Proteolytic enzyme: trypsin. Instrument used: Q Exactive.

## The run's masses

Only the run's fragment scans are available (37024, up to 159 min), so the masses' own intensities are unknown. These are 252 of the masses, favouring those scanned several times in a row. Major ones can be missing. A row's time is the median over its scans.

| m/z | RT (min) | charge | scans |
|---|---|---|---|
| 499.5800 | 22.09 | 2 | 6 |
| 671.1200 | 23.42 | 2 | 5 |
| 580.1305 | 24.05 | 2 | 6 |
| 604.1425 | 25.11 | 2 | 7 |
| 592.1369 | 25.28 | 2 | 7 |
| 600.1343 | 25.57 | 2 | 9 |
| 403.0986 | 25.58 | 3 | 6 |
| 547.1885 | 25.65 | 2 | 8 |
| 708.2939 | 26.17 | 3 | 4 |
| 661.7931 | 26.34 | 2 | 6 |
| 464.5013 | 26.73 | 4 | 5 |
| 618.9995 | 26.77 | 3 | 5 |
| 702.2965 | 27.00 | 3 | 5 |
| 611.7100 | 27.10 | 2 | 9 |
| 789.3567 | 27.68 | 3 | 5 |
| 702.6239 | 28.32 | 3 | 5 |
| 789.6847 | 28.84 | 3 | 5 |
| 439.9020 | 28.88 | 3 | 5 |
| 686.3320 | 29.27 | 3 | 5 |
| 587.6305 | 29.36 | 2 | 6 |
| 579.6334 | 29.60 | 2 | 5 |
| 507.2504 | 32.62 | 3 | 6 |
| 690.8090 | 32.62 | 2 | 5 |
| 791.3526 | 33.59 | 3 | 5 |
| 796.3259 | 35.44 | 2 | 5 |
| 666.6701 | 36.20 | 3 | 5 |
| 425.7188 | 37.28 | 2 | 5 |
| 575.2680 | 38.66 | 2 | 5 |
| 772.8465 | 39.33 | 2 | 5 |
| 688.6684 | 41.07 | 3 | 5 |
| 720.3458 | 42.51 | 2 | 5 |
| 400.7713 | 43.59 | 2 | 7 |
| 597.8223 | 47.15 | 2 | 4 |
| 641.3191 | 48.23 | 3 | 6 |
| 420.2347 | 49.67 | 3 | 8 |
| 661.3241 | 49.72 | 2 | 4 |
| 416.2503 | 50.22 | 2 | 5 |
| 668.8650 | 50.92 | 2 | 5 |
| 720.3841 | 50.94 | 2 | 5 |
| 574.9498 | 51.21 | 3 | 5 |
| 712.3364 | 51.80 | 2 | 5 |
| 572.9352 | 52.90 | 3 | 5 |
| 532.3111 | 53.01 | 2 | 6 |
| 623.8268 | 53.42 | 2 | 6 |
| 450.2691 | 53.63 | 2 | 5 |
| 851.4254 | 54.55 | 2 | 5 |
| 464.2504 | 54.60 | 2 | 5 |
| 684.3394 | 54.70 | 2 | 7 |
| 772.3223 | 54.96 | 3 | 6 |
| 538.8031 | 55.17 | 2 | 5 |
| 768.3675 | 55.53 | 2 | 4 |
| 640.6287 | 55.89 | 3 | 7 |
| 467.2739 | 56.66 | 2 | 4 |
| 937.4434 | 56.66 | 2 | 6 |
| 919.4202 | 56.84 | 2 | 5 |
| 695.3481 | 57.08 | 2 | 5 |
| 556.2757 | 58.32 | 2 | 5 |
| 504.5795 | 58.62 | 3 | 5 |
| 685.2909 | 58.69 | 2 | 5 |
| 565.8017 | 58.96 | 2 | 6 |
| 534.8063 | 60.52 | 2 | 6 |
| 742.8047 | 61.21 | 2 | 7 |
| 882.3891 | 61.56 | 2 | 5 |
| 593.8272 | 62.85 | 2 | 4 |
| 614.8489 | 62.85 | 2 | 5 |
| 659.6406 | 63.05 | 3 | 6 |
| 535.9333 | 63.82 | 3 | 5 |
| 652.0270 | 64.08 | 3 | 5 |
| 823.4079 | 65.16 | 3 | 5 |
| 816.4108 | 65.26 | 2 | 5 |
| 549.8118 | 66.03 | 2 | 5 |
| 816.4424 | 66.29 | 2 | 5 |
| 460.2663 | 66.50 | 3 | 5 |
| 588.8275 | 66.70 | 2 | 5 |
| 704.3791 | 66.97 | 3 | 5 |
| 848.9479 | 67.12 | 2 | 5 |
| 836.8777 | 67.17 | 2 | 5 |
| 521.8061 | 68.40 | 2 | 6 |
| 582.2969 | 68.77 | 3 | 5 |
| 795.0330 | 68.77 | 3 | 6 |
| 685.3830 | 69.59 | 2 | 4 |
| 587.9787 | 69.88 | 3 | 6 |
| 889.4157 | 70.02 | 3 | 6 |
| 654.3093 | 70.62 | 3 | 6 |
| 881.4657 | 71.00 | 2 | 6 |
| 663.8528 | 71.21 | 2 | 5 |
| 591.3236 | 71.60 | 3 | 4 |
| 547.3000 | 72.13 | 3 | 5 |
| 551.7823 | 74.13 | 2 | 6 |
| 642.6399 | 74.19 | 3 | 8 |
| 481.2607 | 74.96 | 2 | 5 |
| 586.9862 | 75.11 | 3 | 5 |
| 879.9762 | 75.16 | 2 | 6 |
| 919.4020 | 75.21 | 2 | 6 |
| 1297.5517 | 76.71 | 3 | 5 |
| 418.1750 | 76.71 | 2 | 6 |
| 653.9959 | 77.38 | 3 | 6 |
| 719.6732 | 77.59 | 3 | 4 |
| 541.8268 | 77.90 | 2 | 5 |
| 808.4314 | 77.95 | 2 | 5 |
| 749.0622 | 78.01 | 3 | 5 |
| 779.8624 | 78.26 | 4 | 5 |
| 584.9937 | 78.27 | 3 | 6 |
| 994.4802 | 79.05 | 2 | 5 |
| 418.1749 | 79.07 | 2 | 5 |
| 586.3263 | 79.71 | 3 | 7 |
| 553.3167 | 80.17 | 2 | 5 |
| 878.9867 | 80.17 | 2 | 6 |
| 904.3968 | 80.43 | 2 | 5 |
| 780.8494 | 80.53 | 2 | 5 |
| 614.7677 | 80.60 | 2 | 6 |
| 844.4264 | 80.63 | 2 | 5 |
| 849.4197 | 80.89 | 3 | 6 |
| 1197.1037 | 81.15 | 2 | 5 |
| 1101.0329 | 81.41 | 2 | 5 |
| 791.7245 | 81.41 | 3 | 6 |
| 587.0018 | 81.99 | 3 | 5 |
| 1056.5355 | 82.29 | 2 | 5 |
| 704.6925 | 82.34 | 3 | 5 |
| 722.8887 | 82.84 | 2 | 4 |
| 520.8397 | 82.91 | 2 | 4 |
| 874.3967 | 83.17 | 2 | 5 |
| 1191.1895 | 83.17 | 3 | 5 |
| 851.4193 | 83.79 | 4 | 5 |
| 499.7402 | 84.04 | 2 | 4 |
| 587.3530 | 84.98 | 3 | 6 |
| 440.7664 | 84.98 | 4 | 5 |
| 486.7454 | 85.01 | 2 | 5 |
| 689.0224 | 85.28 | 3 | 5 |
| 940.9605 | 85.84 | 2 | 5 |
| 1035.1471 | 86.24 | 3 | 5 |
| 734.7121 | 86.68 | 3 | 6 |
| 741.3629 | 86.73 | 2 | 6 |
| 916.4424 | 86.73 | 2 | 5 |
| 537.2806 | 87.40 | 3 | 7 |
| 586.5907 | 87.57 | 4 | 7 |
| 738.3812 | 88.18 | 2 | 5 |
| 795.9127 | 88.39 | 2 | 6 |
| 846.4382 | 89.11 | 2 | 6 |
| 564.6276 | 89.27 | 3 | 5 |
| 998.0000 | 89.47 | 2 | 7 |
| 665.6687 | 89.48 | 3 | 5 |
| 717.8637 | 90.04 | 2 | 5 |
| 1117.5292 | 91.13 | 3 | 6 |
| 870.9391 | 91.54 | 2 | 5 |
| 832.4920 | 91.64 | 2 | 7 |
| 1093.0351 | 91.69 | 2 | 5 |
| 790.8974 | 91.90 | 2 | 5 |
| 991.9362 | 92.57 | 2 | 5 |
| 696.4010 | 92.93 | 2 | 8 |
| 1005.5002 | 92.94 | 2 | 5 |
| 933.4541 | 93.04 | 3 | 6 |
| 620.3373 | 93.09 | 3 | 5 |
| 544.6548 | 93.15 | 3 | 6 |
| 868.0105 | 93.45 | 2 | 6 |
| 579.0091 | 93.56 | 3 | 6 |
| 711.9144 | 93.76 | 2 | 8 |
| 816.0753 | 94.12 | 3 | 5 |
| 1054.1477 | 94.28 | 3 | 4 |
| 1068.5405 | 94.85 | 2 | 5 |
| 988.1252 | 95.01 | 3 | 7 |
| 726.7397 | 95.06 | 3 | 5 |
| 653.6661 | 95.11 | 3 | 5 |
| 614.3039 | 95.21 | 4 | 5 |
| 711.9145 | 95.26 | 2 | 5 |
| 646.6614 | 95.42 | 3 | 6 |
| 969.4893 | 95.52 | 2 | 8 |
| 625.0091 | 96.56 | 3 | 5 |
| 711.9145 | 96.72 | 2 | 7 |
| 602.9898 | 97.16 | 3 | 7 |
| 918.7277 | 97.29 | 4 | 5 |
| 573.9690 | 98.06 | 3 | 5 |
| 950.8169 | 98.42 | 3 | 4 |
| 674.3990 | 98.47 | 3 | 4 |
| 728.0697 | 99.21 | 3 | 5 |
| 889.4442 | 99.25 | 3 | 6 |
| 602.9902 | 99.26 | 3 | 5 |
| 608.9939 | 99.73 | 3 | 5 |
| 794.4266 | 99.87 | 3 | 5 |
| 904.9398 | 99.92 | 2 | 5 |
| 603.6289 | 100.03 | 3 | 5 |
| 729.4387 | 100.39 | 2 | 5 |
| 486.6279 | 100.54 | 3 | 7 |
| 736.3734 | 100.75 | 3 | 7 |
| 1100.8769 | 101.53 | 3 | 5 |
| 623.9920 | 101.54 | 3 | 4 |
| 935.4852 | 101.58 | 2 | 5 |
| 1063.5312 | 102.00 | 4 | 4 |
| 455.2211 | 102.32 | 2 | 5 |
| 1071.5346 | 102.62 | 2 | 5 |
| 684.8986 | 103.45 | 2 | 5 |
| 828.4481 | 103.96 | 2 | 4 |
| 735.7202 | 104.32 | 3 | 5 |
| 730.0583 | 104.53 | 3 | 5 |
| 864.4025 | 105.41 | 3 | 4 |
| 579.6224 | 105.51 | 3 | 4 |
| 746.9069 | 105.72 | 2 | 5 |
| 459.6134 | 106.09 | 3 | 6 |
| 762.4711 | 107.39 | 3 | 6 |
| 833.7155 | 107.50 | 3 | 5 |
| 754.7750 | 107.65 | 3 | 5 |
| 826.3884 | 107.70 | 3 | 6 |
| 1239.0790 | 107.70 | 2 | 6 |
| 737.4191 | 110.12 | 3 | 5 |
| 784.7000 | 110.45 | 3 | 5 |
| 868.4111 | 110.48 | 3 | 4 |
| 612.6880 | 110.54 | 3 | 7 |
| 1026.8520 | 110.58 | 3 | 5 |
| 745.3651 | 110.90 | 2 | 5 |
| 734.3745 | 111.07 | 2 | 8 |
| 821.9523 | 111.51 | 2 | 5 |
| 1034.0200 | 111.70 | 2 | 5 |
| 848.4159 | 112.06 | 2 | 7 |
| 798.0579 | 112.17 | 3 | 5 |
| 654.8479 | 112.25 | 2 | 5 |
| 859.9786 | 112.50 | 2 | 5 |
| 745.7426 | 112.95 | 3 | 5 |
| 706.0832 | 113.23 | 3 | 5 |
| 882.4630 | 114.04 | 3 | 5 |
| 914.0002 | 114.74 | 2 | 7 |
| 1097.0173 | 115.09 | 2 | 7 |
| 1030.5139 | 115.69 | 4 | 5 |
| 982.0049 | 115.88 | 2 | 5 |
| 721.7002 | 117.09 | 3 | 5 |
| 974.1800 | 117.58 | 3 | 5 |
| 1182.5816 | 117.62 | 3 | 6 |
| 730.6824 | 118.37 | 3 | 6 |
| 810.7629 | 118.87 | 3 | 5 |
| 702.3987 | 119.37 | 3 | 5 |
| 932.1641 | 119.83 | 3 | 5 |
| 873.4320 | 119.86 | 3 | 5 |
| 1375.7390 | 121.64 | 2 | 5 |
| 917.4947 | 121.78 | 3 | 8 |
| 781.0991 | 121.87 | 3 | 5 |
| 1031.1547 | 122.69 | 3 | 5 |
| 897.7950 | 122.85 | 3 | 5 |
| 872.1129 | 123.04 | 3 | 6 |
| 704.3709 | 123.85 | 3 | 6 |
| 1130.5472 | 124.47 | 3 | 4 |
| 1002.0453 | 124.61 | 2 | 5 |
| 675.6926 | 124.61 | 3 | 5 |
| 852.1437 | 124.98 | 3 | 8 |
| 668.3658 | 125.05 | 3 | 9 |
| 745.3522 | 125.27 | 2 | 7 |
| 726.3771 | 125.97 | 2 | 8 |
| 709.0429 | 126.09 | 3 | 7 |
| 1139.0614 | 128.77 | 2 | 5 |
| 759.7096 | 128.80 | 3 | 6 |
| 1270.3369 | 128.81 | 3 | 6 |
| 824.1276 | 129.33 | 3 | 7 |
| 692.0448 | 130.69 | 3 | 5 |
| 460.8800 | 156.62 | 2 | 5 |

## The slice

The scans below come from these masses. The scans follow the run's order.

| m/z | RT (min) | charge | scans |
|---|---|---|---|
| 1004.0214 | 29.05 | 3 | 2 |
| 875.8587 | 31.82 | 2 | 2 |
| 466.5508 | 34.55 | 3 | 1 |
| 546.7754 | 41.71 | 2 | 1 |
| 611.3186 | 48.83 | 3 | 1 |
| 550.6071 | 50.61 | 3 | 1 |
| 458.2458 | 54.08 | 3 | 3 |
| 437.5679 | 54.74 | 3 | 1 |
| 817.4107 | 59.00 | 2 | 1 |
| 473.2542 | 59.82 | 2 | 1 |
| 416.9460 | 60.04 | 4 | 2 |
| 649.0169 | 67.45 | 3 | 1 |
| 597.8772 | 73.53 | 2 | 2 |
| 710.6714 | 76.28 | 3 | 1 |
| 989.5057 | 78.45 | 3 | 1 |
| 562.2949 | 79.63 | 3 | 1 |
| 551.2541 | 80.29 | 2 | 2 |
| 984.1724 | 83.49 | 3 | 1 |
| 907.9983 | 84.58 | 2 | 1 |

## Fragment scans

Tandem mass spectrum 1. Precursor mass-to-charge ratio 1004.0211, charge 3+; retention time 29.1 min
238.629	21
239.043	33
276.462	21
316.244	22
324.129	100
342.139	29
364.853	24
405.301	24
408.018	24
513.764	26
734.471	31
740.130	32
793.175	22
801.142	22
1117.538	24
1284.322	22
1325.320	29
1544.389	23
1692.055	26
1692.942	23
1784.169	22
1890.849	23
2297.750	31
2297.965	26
Peak labels: no assignments
Interpretation: no confident match

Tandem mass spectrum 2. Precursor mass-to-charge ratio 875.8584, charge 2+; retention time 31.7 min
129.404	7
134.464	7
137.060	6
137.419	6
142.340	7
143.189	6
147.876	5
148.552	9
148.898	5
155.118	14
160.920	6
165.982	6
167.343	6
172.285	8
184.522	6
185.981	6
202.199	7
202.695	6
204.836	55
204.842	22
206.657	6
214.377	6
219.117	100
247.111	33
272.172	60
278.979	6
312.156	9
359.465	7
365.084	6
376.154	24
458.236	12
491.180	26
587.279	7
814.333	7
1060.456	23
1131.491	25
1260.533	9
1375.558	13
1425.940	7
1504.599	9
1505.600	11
Peak labels: 272.172 y(2) +PR | 458.236 y(4) +GE | 587.279 y(5) +E | 1060.456 y(9) | 1131.491 y(10) +A | 1260.533 y(11) +E | 1375.558 y(12) +D | 1504.599 y(13) +E | 247.111 b(2) +M[+15.9949]V | 376.154 b(3) +E | 491.180 b(4) +D | 312.156 b(3)-CH4SO | 219.117 a(2) | 1505.600 y(13) isotope
Interpretation: M[+15.9949]VEDEANTEEEGEPR
Est. probability: 0.75

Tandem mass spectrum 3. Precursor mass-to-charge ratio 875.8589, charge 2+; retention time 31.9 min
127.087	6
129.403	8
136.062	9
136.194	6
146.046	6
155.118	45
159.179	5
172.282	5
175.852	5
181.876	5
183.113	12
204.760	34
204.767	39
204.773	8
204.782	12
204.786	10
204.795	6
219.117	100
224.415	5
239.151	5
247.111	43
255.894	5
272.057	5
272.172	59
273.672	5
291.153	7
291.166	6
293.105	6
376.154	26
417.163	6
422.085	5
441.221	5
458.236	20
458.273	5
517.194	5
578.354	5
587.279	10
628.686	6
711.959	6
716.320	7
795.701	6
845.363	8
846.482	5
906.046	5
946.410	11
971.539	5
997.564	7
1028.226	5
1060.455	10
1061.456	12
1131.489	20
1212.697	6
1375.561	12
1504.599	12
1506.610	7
Peak labels: 272.172 y(2) +PR | 458.236 y(4) +GE | 587.279 y(5) +E | 716.320 y(6) +E | 845.363 y(7) +E | 946.410 y(8) +T | 1060.455 y(9) +N | 1131.489 y(10) +A | 1375.561 y(12) +DE | 1504.599 y(13) +E | 247.111 b(2) +M[+15.9949]V | 376.154 b(3) +E | 183.113 b(2)-CH4SO | 219.117 a(2) | 1061.456 y(9) isotope
Interpretation: M[+15.9949]VEDEANTEEEGEPR
Est. probability: 0.75

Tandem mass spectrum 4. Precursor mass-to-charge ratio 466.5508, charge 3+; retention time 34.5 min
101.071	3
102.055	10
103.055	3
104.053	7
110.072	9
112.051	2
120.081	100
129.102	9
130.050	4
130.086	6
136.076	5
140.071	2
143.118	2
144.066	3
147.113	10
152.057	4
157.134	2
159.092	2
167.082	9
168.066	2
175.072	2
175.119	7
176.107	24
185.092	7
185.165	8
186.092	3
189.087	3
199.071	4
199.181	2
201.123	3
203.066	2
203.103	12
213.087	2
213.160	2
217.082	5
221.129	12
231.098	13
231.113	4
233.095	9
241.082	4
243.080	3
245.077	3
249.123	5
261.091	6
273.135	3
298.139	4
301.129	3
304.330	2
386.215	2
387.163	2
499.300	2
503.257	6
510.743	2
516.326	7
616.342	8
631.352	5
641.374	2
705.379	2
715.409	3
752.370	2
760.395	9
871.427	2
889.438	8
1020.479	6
Peak labels: 147.113 y(1) +K | 516.326 y(4) +NRV | 631.352 y(5) +D | 760.395 y(6) +E | 889.438 y(7) +E | 1020.479 y(8) +M | 510.743 y(8)++ | 249.123 b(2) +FT | 129.102 y(1)-H2O | 130.086 y(1)-NH3 | 499.300 y(4)-NH3 | 871.427 y(7)-H2O | 231.113 b(2)-H2O | 221.129 a(2) | 203.103 int(TE-CO) | 213.087 int(TE-H2O) | 217.082 int(ED-CO) | 231.098 int(TE) | 233.095 int(EM-CO) | 243.080 int(EM-H2O) | 245.077 int(ED) | 261.091 int(EM) | 102.055 imm E | 104.053 imm M | 120.081 imm F
Interpretation: FTEMEEDNRVK
Est. probability: 0.99

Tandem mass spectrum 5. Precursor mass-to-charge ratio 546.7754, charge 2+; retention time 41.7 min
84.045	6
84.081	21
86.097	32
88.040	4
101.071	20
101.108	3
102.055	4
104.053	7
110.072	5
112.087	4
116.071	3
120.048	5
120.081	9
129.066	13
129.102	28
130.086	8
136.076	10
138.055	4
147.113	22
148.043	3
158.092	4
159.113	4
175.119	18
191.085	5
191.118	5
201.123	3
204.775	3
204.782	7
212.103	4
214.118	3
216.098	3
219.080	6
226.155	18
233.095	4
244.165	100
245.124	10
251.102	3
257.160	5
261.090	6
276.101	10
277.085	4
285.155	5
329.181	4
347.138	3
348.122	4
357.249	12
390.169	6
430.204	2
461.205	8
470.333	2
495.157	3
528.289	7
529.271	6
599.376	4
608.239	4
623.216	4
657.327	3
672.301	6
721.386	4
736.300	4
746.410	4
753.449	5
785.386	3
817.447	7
Peak labels: 147.113 y(1) +K | 244.165 y(2) +P | 357.249 y(3) +I | 470.333 y(4) +I | 599.376 y(5) +E | 746.410 y(6) +M[+15.9949] | 817.447 y(7) +A | 129.066 b(2) +GA | 276.101 b(3) +M[+15.9949] | 347.138 b(4) +A | 623.216 b(6) +M[+15.9949]E | 736.300 b(7) +I | 129.102 y(1)-H2O | 130.086 y(1)-NH3 | 226.155 y(2)-H2O | 753.449 y(7)-CH4SO | 212.103 b(3)-CH4SO | 672.301 b(7)-CH4SO | 785.386 b(8)-CH4SO | 101.071 a(2) | 191.085 int(AM[+15.9949]-CO) | 219.080 int(AM[+15.9949]) | 277.085 int(M[+15.9949]E) | 348.122 int(AM[+15.9949]E) | 390.169 int(M[+15.9949]EI) | 461.205 int(AM[+15.9949]EI) | 495.157 int(M[+15.9949]AM[+15.9949]E) | 84.045 imm E-H2O | 84.081 imm K-NH3 | 86.097 imm L/I | 101.108 imm K | 102.055 imm E | 104.053 imm M
Interpretation: GAM[+15.9949]AM[+15.9949]EIIPK
Est. probability: 0.99

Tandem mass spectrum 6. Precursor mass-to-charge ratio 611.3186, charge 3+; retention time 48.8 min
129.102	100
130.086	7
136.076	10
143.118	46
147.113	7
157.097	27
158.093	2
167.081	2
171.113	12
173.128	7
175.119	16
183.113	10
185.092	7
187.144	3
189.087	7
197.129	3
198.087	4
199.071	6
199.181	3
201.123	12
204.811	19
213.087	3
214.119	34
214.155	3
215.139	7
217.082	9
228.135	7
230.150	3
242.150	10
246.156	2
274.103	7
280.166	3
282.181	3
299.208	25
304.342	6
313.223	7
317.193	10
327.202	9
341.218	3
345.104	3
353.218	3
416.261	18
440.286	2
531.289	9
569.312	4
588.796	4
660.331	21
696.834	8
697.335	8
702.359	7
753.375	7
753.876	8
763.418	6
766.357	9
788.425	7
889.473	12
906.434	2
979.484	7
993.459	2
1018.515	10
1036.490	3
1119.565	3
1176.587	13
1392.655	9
Peak labels: 175.119 y(1) +R | 246.156 y(2) +A | 317.193 y(3) +A | 416.261 y(4) +V | 531.289 y(5) +D | 660.331 y(6) +E | 788.425 y(7) +K | 889.473 y(8) +T | 1018.515 y(9) +E | 1119.565 y(10) +T | 1176.587 y(11) +G | 588.796 y(11)++ | 1392.655 y(13) +SE | 696.834 y(13)++ | 753.375 y(14)++ +I | 157.097 b(2) +GV | 214.119 b(3) +G | 327.202 b(4) +I | 440.286 b(5) +I | 158.093 y(1)-NH3 | 129.102 a(2) | 299.208 a(4) | 143.118 int(GI-CO) | 171.113 int(GI) | 173.128 int(IS-CO) | 183.113 int(IS-H2O) | 189.087 int(SE-CO) | 199.071 int(SE-H2O) | 201.123 int(IS) | 217.082 int(SE) | 230.150 int(TK) | 242.150 int(VAA) | 274.103 int(SEG) | 697.335 y(13)++ isotope | 753.876 y(14)++ isotope
Interpretation: GVGIISEGTETKEDVAAR
Est. probability: 0.99

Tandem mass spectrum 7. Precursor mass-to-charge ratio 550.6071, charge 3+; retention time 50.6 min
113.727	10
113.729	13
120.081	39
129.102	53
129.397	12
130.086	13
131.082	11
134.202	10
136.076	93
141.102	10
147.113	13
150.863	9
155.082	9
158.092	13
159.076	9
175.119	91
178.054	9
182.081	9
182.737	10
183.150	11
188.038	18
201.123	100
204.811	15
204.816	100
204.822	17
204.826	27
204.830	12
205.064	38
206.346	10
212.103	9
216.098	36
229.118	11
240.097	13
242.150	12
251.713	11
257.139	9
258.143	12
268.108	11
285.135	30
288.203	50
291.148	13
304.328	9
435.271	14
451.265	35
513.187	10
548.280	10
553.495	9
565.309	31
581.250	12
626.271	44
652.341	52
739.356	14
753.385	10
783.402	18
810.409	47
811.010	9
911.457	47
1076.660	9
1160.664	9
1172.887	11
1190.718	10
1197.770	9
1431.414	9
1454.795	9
Peak labels: 175.119 y(1) +R | 288.203 y(2) +L | 451.265 y(3) +Y | 565.309 y(4) +N | 652.341 y(5) +S | 753.385 y(6) +T | 810.409 y(7) +G | 911.457 y(8) +T | 513.187 b(5) | 626.271 b(6) +L | 739.356 b(7) +I | 158.092 y(1)-NH3 | 548.280 y(4)-NH3 | 136.076 imm Y
Interpretation: GGNM[+15.9949]HLITGTSNYLR
Est. probability: 0.99

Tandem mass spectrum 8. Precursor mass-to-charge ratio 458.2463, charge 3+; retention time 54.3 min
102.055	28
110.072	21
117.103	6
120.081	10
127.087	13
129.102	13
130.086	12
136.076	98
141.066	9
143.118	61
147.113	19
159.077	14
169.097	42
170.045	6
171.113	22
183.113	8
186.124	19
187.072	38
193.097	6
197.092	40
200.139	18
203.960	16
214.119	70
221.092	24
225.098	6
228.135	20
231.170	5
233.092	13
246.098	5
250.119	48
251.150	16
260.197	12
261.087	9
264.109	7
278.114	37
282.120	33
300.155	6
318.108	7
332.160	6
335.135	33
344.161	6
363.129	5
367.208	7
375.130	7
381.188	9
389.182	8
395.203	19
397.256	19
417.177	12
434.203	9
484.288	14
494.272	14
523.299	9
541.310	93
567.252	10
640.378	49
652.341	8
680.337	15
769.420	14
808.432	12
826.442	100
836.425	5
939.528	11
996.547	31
Peak labels: 147.113 y(1) +K | 260.197 y(2) +L | 397.256 y(3) +H | 484.288 y(4) +S | 541.310 y(5) +G | 640.378 y(6) +V | 769.420 y(7) +E | 826.442 y(8) +G | 939.528 y(9) +I | 996.547 y(10) +G | 214.119 b(2) +VN | 434.203 b(4) +YG | 129.102 y(1)-H2O | 130.086 y(1)-NH3 | 523.299 y(5)-H2O | 808.432 y(8)-H2O | 197.092 b(2)-NH3 | 417.177 b(4)-NH3 | 186.124 a(2) | 143.118 int(GI-CO) | 159.077 int(GE-CO) | 171.113 int(GI) | 187.072 int(GE) | 193.097 int(YG-CO) | 221.092 int(YG) | 225.098 int(SH) | 228.135 int(GIG) | 250.119 int(NY-CO) | 251.150 int(HL) | 264.109 int(GSH-H2O) | 278.114 int(NY) | 282.120 int(GSH) | 300.155 int(IGE) | 335.135 int(NYG) | 381.188 int(VGSH) | 395.203 int(GSHL) | 102.055 imm E | 110.072 imm H | 136.076 imm Y
Interpretation: VNYGIGEVGSHLK
Est. probability: 0.99

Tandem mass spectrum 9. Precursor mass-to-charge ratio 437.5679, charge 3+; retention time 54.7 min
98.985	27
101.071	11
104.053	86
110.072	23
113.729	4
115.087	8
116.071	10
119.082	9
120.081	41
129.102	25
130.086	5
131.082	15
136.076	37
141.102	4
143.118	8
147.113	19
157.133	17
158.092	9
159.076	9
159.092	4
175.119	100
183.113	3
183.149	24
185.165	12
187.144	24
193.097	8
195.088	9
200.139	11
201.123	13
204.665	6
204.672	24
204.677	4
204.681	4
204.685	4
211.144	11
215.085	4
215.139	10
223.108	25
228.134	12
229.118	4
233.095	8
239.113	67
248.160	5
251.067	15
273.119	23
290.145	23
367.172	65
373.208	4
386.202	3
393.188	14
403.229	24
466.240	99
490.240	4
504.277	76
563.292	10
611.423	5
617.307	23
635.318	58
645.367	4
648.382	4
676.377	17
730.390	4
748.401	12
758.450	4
Peak labels: 175.119 y(1) +R | 290.145 y(2) +D | 403.229 y(3) +L | 504.277 y(4) +T | 635.318 y(5) +M | 748.401 y(6) +L | 239.113 b(2) +TH | 367.172 b(3) +Q | 466.240 b(4) +V | 563.292 b(5) +P | 676.377 b(6) +L | 158.092 y(1)-NH3 | 273.119 y(2)-NH3 | 386.202 y(3)-NH3 | 617.307 y(5)-H2O | 730.390 y(6)-H2O | 648.382 a(6) | 183.149 int(PL-CO) | 187.144 int(TL-CO) | 200.139 int(QV-CO) | 201.123 int(LD-CO) | 211.144 int(PL) | 215.085 int(MT-H2O) | 215.139 int(TL) | 228.134 int(QV) | 229.118 int(LD) | 233.095 int(MT) | 101.071 imm Q | 104.053 imm M | 110.072 imm H
Interpretation: THQVPLMTLDR
Est. probability: 0.99

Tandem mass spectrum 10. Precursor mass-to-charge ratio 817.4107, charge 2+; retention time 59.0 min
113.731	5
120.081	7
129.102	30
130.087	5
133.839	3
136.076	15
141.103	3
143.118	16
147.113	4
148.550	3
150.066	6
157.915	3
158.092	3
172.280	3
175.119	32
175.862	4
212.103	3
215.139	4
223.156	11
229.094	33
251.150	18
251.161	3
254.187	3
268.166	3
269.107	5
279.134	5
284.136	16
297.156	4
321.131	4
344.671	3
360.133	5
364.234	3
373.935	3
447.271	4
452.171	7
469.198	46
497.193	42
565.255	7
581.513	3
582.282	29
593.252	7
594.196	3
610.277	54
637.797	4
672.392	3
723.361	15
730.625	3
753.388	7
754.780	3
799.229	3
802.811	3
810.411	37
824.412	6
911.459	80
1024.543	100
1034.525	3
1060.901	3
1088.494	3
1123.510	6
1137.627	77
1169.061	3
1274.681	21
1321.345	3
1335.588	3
Relative to scan 7, this peptide measures about 15.99 Da lighter. The peaks in common include scan 7's y(1), y(6), y(7) and y(8). Shifted by that mass: that scan's b(5) to 497.193, b(6) to 610.277, b(7) to 723.361.
Peak labels: 175.119 y(1) +R | 753.388 y(6) | 810.411 y(7) +G | 911.459 y(8) +T | 1024.543 y(9) +I | 1137.627 y(10) +L | 1274.681 y(11) +H | 229.094 b(3) +GGN | 360.133 b(4) +M | 497.193 b(5) +H | 610.277 b(6) +L | 723.361 b(7) +I | 824.412 b(8) +T | 158.092 y(1)-NH3 | 593.252 b(6)-NH3 | 469.198 a(5) | 582.282 a(6) | 215.139 int(IT) | 223.156 int(HL-CO) | 251.150 int(HL) | 269.107 int(MH) | 364.234 int(HLI) | 136.076 imm Y
Interpretation: GGNMHLITGTSNYLR
Est. probability: 0.99

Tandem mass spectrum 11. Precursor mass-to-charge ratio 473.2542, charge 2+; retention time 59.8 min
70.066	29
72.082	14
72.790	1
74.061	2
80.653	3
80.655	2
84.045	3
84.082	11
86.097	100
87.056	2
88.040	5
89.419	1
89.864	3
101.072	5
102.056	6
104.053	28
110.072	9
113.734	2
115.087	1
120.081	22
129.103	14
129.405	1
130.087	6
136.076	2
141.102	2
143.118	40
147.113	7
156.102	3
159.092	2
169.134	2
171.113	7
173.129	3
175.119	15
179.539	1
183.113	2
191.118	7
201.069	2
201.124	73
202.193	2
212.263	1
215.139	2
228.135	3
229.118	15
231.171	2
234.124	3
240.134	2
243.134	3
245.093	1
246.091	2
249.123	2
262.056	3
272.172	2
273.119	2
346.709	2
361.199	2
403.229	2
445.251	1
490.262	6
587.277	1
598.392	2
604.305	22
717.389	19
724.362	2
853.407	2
Peak labels: 175.119 y(1) +R | 403.229 y(3) +ID | 490.262 y(4) +S | 604.305 y(5) +N | 717.389 y(6) +L | 229.118 b(2) +DI | 273.119 y(2)-NH3 | 587.277 y(5)-NH3 | 88.040 a(1) | 201.124 a(2) | 228.135 int(LN) | 86.097 imm L/I | 87.056 imm N
Interpretation: DILNSIDR
Est. probability: 0.80

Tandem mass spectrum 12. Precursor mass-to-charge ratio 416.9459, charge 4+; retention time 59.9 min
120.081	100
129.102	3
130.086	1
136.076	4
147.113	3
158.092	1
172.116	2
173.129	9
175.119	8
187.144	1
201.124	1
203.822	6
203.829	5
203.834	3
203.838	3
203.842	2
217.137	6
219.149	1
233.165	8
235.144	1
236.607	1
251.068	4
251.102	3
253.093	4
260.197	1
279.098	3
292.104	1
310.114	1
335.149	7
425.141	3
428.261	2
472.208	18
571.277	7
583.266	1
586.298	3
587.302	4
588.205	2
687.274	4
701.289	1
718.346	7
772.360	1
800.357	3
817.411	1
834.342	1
Peak labels: 175.119 y(1) +R | 335.149 y(2) +C[+57.0215] | 472.208 y(3) +H | 236.607 y(3)++ | 571.277 y(4) +V | 718.346 y(5) +F | 817.411 y(6) +V | 158.092 y(1)-NH3 | 233.165 a(2) | 251.102 int(DY-CO) | 253.093 int(DH) | 279.098 int(DY) | 310.114 int(GDH) | 425.141 int(GDHD) | 120.081 imm F | 136.076 imm Y
Interpretation: FLGDHDYVFVHC[+57.0215]R
Est. probability: 0.95

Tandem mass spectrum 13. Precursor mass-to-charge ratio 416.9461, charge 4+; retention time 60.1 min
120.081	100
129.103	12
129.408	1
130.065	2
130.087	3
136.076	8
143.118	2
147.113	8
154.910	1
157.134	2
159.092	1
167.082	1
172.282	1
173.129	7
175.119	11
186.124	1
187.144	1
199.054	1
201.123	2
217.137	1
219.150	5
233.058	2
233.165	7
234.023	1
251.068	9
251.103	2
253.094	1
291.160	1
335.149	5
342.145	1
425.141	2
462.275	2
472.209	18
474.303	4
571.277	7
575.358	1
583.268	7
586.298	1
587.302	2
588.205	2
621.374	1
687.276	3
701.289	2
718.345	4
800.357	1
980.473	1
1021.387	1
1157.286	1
The same precursor as scan 12 and at about the same time. Shared peaks include that scan's y(1), y(2), y(3), y(4) and y(5).
Peak labels: 175.119 y(1) +R | 335.149 y(2) +C[+57.0215] | 472.209 y(3) +H | 571.277 y(4) +V | 718.345 y(5) +F | 980.473 y(7) +YV | 233.165 a(2) | 253.094 int(DH) | 425.141 int(GDHD) | 120.081 imm F | 136.076 imm Y
Interpretation: FLGDHDYVFVHC[+57.0215]R
Est. probability: 0.90

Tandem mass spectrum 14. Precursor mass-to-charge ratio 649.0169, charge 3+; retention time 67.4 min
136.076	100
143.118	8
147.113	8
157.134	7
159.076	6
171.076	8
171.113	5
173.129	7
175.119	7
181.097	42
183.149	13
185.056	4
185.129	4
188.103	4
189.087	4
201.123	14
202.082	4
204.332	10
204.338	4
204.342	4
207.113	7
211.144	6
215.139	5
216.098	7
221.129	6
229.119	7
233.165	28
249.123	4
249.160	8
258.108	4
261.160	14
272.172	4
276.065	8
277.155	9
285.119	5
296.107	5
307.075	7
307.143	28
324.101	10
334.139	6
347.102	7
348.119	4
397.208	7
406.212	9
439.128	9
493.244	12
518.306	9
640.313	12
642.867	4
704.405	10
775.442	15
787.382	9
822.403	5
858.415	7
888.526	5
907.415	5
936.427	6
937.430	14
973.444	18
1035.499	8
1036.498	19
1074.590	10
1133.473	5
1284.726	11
Peak labels: 147.113 y(1) +K | 518.306 y(4) +TNR | 704.405 y(6) +SV | 775.442 y(7) +A | 888.526 y(8) +I | 1074.590 y(10) +GE | 1284.726 y(12) +PI | 642.867 y(12)++ | 159.076 b(2) +AS
Interpretation: ASNTSSLPIGEIASVTNRK
Est. probability: 0.90

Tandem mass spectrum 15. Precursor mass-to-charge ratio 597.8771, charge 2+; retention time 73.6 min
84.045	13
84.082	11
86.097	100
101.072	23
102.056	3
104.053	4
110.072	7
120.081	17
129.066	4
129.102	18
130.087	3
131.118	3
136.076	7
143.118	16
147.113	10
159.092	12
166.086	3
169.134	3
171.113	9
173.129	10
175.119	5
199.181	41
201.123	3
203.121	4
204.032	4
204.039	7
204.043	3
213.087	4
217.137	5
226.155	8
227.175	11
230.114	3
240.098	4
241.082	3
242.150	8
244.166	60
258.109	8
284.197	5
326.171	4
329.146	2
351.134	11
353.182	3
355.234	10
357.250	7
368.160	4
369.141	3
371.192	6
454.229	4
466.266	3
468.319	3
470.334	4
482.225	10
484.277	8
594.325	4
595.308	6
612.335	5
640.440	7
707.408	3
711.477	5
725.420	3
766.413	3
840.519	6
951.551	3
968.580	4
Peak labels: 147.113 y(1) +K | 244.166 y(2) +P | 357.250 y(3) +I | 470.334 y(4) +L | 640.440 y(6) +GI | 711.477 y(7) +A | 840.519 y(8) +E | 968.580 y(9) +Q | 227.175 b(2) +LL | 355.234 b(3) +Q | 484.277 b(4) +E | 612.335 b(6) +AG | 725.420 b(7) +I | 129.102 y(1)-H2O | 130.087 y(1)-NH3 | 226.155 y(2)-H2O | 951.551 y(9)-NH3 | 466.266 b(4)-H2O | 594.325 b(6)-H2O | 595.308 b(6)-NH3 | 707.408 b(7)-H2O | 199.181 a(2) | 129.066 int(AG) | 143.118 int(GI-CO) | 171.113 int(GI) | 230.114 int(QE-CO) | 240.098 int(QE-H2O) | 242.150 int(LQ) | 258.109 int(QE) | 284.197 int(GIL) | 329.146 int(QEA) | 353.182 int(LQE-H2O) | 371.192 int(LQE) | 84.045 imm E-H2O | 84.082 imm K-NH3 | 86.097 imm L/I | 101.072 imm Q | 102.056 imm E
Interpretation: LLQEAGILIPK
Est. probability: 0.99

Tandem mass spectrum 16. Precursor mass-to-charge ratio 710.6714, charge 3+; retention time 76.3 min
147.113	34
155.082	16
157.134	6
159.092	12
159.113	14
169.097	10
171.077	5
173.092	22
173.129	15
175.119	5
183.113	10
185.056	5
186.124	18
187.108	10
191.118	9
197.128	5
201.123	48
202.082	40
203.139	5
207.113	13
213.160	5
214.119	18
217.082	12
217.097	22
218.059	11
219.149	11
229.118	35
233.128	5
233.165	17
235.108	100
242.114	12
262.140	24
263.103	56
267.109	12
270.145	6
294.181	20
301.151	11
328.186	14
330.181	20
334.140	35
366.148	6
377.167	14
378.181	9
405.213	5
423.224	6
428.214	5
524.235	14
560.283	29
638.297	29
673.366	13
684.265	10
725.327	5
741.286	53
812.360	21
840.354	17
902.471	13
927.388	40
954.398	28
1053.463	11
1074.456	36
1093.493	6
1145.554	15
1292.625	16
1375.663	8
Peak labels: 147.113 y(1) +K | 294.181 y(2) +F | 423.224 y(3) +E | 560.283 y(4) +H | 673.366 y(5) +I | 902.471 y(7) +TQ | 1145.554 y(9) +DQ | 1292.625 y(10) +F | 173.092 b(2) +AT | 405.213 y(3)-H2O | 1375.663 y(11)-CH4SO | 155.082 b(2)-H2O | 242.114 b(3)-H2O | 301.151 int(SNV) | 366.148 int(FAM[+15.9949])
Interpretation: ATSNVFAM[+15.9949]FDQTQIHEFK
Est. probability: 0.99
Probably mixed in: DFALDDSGEEVNVGC[+57.0215]FDDK (3+), giving 262.140 y(2) | 263.103 b(2) | 334.140 b(3) | 377.167 y(3) | 524.235 y(4) | 684.265 y(5) | 741.286 y(6) | 840.354 y(7) | 954.398 y(8) | 1053.463 y(9)

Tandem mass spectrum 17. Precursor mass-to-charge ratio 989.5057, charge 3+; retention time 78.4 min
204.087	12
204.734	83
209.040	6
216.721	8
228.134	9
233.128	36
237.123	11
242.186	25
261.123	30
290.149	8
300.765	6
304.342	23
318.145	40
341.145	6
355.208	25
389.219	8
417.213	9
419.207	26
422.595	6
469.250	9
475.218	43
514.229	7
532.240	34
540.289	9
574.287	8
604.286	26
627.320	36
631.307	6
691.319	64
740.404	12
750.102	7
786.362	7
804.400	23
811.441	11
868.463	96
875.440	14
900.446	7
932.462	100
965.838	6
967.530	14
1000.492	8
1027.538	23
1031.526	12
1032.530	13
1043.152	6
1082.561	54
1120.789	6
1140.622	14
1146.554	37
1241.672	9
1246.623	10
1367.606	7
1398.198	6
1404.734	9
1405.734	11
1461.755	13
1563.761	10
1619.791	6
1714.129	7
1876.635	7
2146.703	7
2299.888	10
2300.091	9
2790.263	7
Peak labels: 419.207 y(3) +PM[+15.9949]R | 604.286 y(5) +AN | 691.319 y(6) +S | 804.400 y(7) +L | 875.440 y(8) +A | 932.462 y(9) +G | 1031.526 y(10) +V | 1146.554 y(11) +D | 242.186 b(2) +LK | 1027.538 b(10) | 1140.622 b(11) +I | 1241.672 b(12) +T | 1404.734 b(13) +Y | 1461.755 b(14) +G | 355.208 y(3)-CH4SO | 469.250 y(4)-CH4SO | 540.289 y(5)-CH4SO | 627.320 y(6)-CH4SO | 740.404 y(7)-CH4SO | 811.441 y(8)-CH4SO | 868.463 y(9)-CH4SO | 967.530 y(10)-CH4SO | 1082.561 y(11)-CH4SO | 228.134 int(VGA) | 318.145 int(YGP) | 417.213 int(GPYV) | 475.218 int(PYVD) | 574.287 int(PYVDV) | 631.307 int(PYVDVG) | 1032.530 y(10) isotope | 1405.734 b(13) isotope
Interpretation: LKPTSLSDNAITYGPYVDVGALSANPM[+15.9949]R
Est. probability: 0.99

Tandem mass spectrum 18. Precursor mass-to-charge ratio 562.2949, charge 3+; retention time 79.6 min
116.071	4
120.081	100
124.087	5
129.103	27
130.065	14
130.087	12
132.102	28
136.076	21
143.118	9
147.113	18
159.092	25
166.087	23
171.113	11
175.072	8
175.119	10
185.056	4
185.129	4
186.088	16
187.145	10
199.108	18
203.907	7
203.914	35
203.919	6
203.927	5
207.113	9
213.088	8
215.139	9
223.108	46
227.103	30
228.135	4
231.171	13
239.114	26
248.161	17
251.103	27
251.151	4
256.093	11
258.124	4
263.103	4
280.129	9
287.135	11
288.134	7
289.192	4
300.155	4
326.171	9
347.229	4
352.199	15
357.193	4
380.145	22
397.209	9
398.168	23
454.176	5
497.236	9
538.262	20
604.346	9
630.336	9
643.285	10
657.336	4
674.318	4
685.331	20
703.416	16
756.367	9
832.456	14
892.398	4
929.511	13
Peak labels: 147.113 y(1) +K | 248.161 y(2) +T | 347.229 y(3) +V | 604.346 y(5) +AW | 703.416 y(6) +V | 832.456 y(7) +E | 929.511 y(8) +P | 239.114 b(2) +TH | 352.199 b(3) +I | 538.262 b(5) +AD | 685.331 b(6) +F | 756.367 b(7) +A | 129.103 y(1)-H2O | 130.087 y(1)-NH3 | 116.071 y(2)-NH3++ | 657.336 a(6) | 300.155 int(IAD) | 326.171 int(PEV) | 357.193 int(VAW) | 397.209 int(APEV) | 120.081 imm F | 159.092 imm W
Interpretation: THIADFAPEVAWVTK
Est. probability: 0.99

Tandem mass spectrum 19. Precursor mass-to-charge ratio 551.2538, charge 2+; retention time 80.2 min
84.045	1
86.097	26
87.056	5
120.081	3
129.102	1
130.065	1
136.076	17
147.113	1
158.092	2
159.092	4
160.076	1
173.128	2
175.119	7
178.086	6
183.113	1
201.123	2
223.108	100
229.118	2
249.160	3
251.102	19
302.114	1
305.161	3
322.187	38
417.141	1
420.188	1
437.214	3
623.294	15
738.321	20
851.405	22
Peak labels: 175.119 y(1) +R | 322.187 y(2) +F | 437.214 y(3) +D | 623.294 y(4) +W | 738.321 y(5) +D | 851.405 y(6) +L | 251.102 b(2) +SY | 158.092 y(1)-NH3 | 305.161 y(2)-NH3 | 420.188 y(3)-NH3 | 223.108 a(2) | 201.123 int(LD-CO) | 229.118 int(LD) | 302.114 int(DW) | 417.141 int(DWD) | 86.097 imm L/I | 120.081 imm F | 136.076 imm Y | 159.092 imm W
Interpretation: SYLDWDFR
Est. probability: 0.99

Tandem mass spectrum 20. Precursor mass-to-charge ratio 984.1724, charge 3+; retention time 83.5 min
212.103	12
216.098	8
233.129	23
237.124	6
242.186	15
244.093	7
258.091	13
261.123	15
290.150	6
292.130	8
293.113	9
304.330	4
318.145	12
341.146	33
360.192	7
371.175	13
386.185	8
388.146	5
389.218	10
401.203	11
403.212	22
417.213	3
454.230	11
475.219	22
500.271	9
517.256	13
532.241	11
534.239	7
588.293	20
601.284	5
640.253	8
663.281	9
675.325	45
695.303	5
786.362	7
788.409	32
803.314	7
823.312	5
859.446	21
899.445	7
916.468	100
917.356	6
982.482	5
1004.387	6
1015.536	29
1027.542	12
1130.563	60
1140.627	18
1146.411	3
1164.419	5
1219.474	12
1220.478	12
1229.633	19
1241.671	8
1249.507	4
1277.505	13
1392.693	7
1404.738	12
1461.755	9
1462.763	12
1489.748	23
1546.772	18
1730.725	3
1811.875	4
Compared with scan 17, the neutral mass is about 16.00 Da lighter. The peaks in common include scan 17's b(2), b(10), b(11), b(12), b(13) and b(14). Shifted by that mass: that scan's y(3) to 403.212, y(5) to 588.293, y(6) to 675.325, y(7) to 788.409, y(8) to 859.446.
Peak labels: 403.212 y(3) +PMR | 517.256 y(4) +N | 588.293 y(5) +A | 675.325 y(6) +S | 788.409 y(7) +L | 859.446 y(8) +A | 916.468 y(9) +G | 1015.536 y(10) +V | 1130.563 y(11) +D | 1229.633 y(12) +V | 1392.693 y(13) +Y | 1489.748 y(14) +P | 1546.772 y(15) +G | 242.186 b(2) +LK | 1027.542 b(10) | 1140.627 b(11) +I | 1241.671 b(12) +T | 1404.738 b(13) +Y | 1461.755 b(14) +G | 386.185 y(3)-NH3 | 899.445 y(9)-NH3 | 212.103 int(NP) | 233.129 int(PY-CO) | 261.123 int(PY) | 318.145 int(YGP) | 360.192 int(PYV) | 388.146 int(SDNA) | 417.213 int(GPYV) | 475.219 int(PYVD) | 601.284 int(PTSLSD) | 1462.763 b(14) isotope
Interpretation: LKPTSLSDNAITYGPYVDVGALSANPMR
Est. probability: 0.99

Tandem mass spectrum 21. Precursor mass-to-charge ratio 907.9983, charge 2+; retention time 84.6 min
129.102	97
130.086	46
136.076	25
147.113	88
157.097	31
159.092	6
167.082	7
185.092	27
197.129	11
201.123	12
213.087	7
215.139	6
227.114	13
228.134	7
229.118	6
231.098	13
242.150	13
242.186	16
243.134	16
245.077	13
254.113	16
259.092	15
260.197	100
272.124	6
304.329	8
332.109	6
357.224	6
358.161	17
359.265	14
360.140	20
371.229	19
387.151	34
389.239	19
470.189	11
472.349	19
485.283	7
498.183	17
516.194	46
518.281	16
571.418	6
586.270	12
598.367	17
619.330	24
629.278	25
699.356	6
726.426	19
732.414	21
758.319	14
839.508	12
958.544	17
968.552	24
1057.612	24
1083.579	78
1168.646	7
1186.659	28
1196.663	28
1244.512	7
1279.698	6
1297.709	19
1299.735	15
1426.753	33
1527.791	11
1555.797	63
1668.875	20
Peak labels: 147.113 y(1) +K | 260.197 y(2) +L | 389.239 y(3) +E | 518.281 y(4) +E | 619.330 y(5) +T | 732.414 y(6) +I | 357.224 b(3) +SRL | 485.283 b(4) +Q | 598.367 b(5) +I | 726.426 b(6) +Q | 839.508 b(7) +L | 968.552 b(8) +E | 1083.579 b(9) +D | 1196.663 b(10) +I | 1297.709 b(11) +T | 1426.753 b(12) +E | 1555.797 b(13) +E | 1668.875 b(14) +L | 129.102 y(1)-H2O | 130.086 y(1)-NH3 | 242.186 y(2)-H2O | 371.229 y(3)-H2O | 227.114 b(2)-NH3 | 1279.698 b(11)-H2O | 1527.791 a(13) | 197.129 int(IT-H2O) | 201.123 int(DI-CO) | 213.087 int(TE-H2O) | 215.139 int(IT) | 229.118 int(DI) | 231.098 int(TE) | 242.150 int(LQ) | 243.134 int(LE) | 245.077 int(ED) | 259.092 int(EE) | 358.161 int(LED) | 360.140 int(TEE)
Interpretation: SRLQIQLEDITEELK
Est. probability: 0.99

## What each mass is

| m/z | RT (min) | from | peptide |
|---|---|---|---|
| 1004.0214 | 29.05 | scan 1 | not assigned |
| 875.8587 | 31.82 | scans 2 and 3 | M[+15.9949]VEDEANTEEEGEPR (uncertain) |
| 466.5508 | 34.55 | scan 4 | FTEMEEDNRVK |
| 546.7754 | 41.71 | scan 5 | GAM[+15.9949]AM[+15.9949]EIIPK |
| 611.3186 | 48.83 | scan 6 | GVGIISEGTETKEDVAAR |
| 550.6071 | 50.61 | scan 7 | GGNM[+15.9949]HLITGTSNYLR |
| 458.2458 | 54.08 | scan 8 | VNYGIGEVGSHLK |
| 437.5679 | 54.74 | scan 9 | THQVPLMTLDR |
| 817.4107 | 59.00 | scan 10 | GGNMHLITGTSNYLR |
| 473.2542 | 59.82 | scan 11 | DILNSIDR (uncertain) |
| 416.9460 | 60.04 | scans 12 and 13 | FLGDHDYVFVHC[+57.0215]R |
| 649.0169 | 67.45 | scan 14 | ASNTSSLPIGEIASVTNRK |
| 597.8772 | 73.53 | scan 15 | LLQEAGILIPK |
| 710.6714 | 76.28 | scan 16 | ATSNVFAM[+15.9949]FDQTQIHEFK |
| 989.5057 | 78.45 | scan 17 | LKPTSLSDNAITYGPYVDVGALSANPM[+15.9949]R |
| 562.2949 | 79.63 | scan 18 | THIADFAPEVAWVTK |
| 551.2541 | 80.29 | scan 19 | SYLDWDFR |
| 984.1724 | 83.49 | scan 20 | LKPTSLSDNAITYGPYVDVGALSANPMR |
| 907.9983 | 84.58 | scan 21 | SRLQIQLEDITEELK |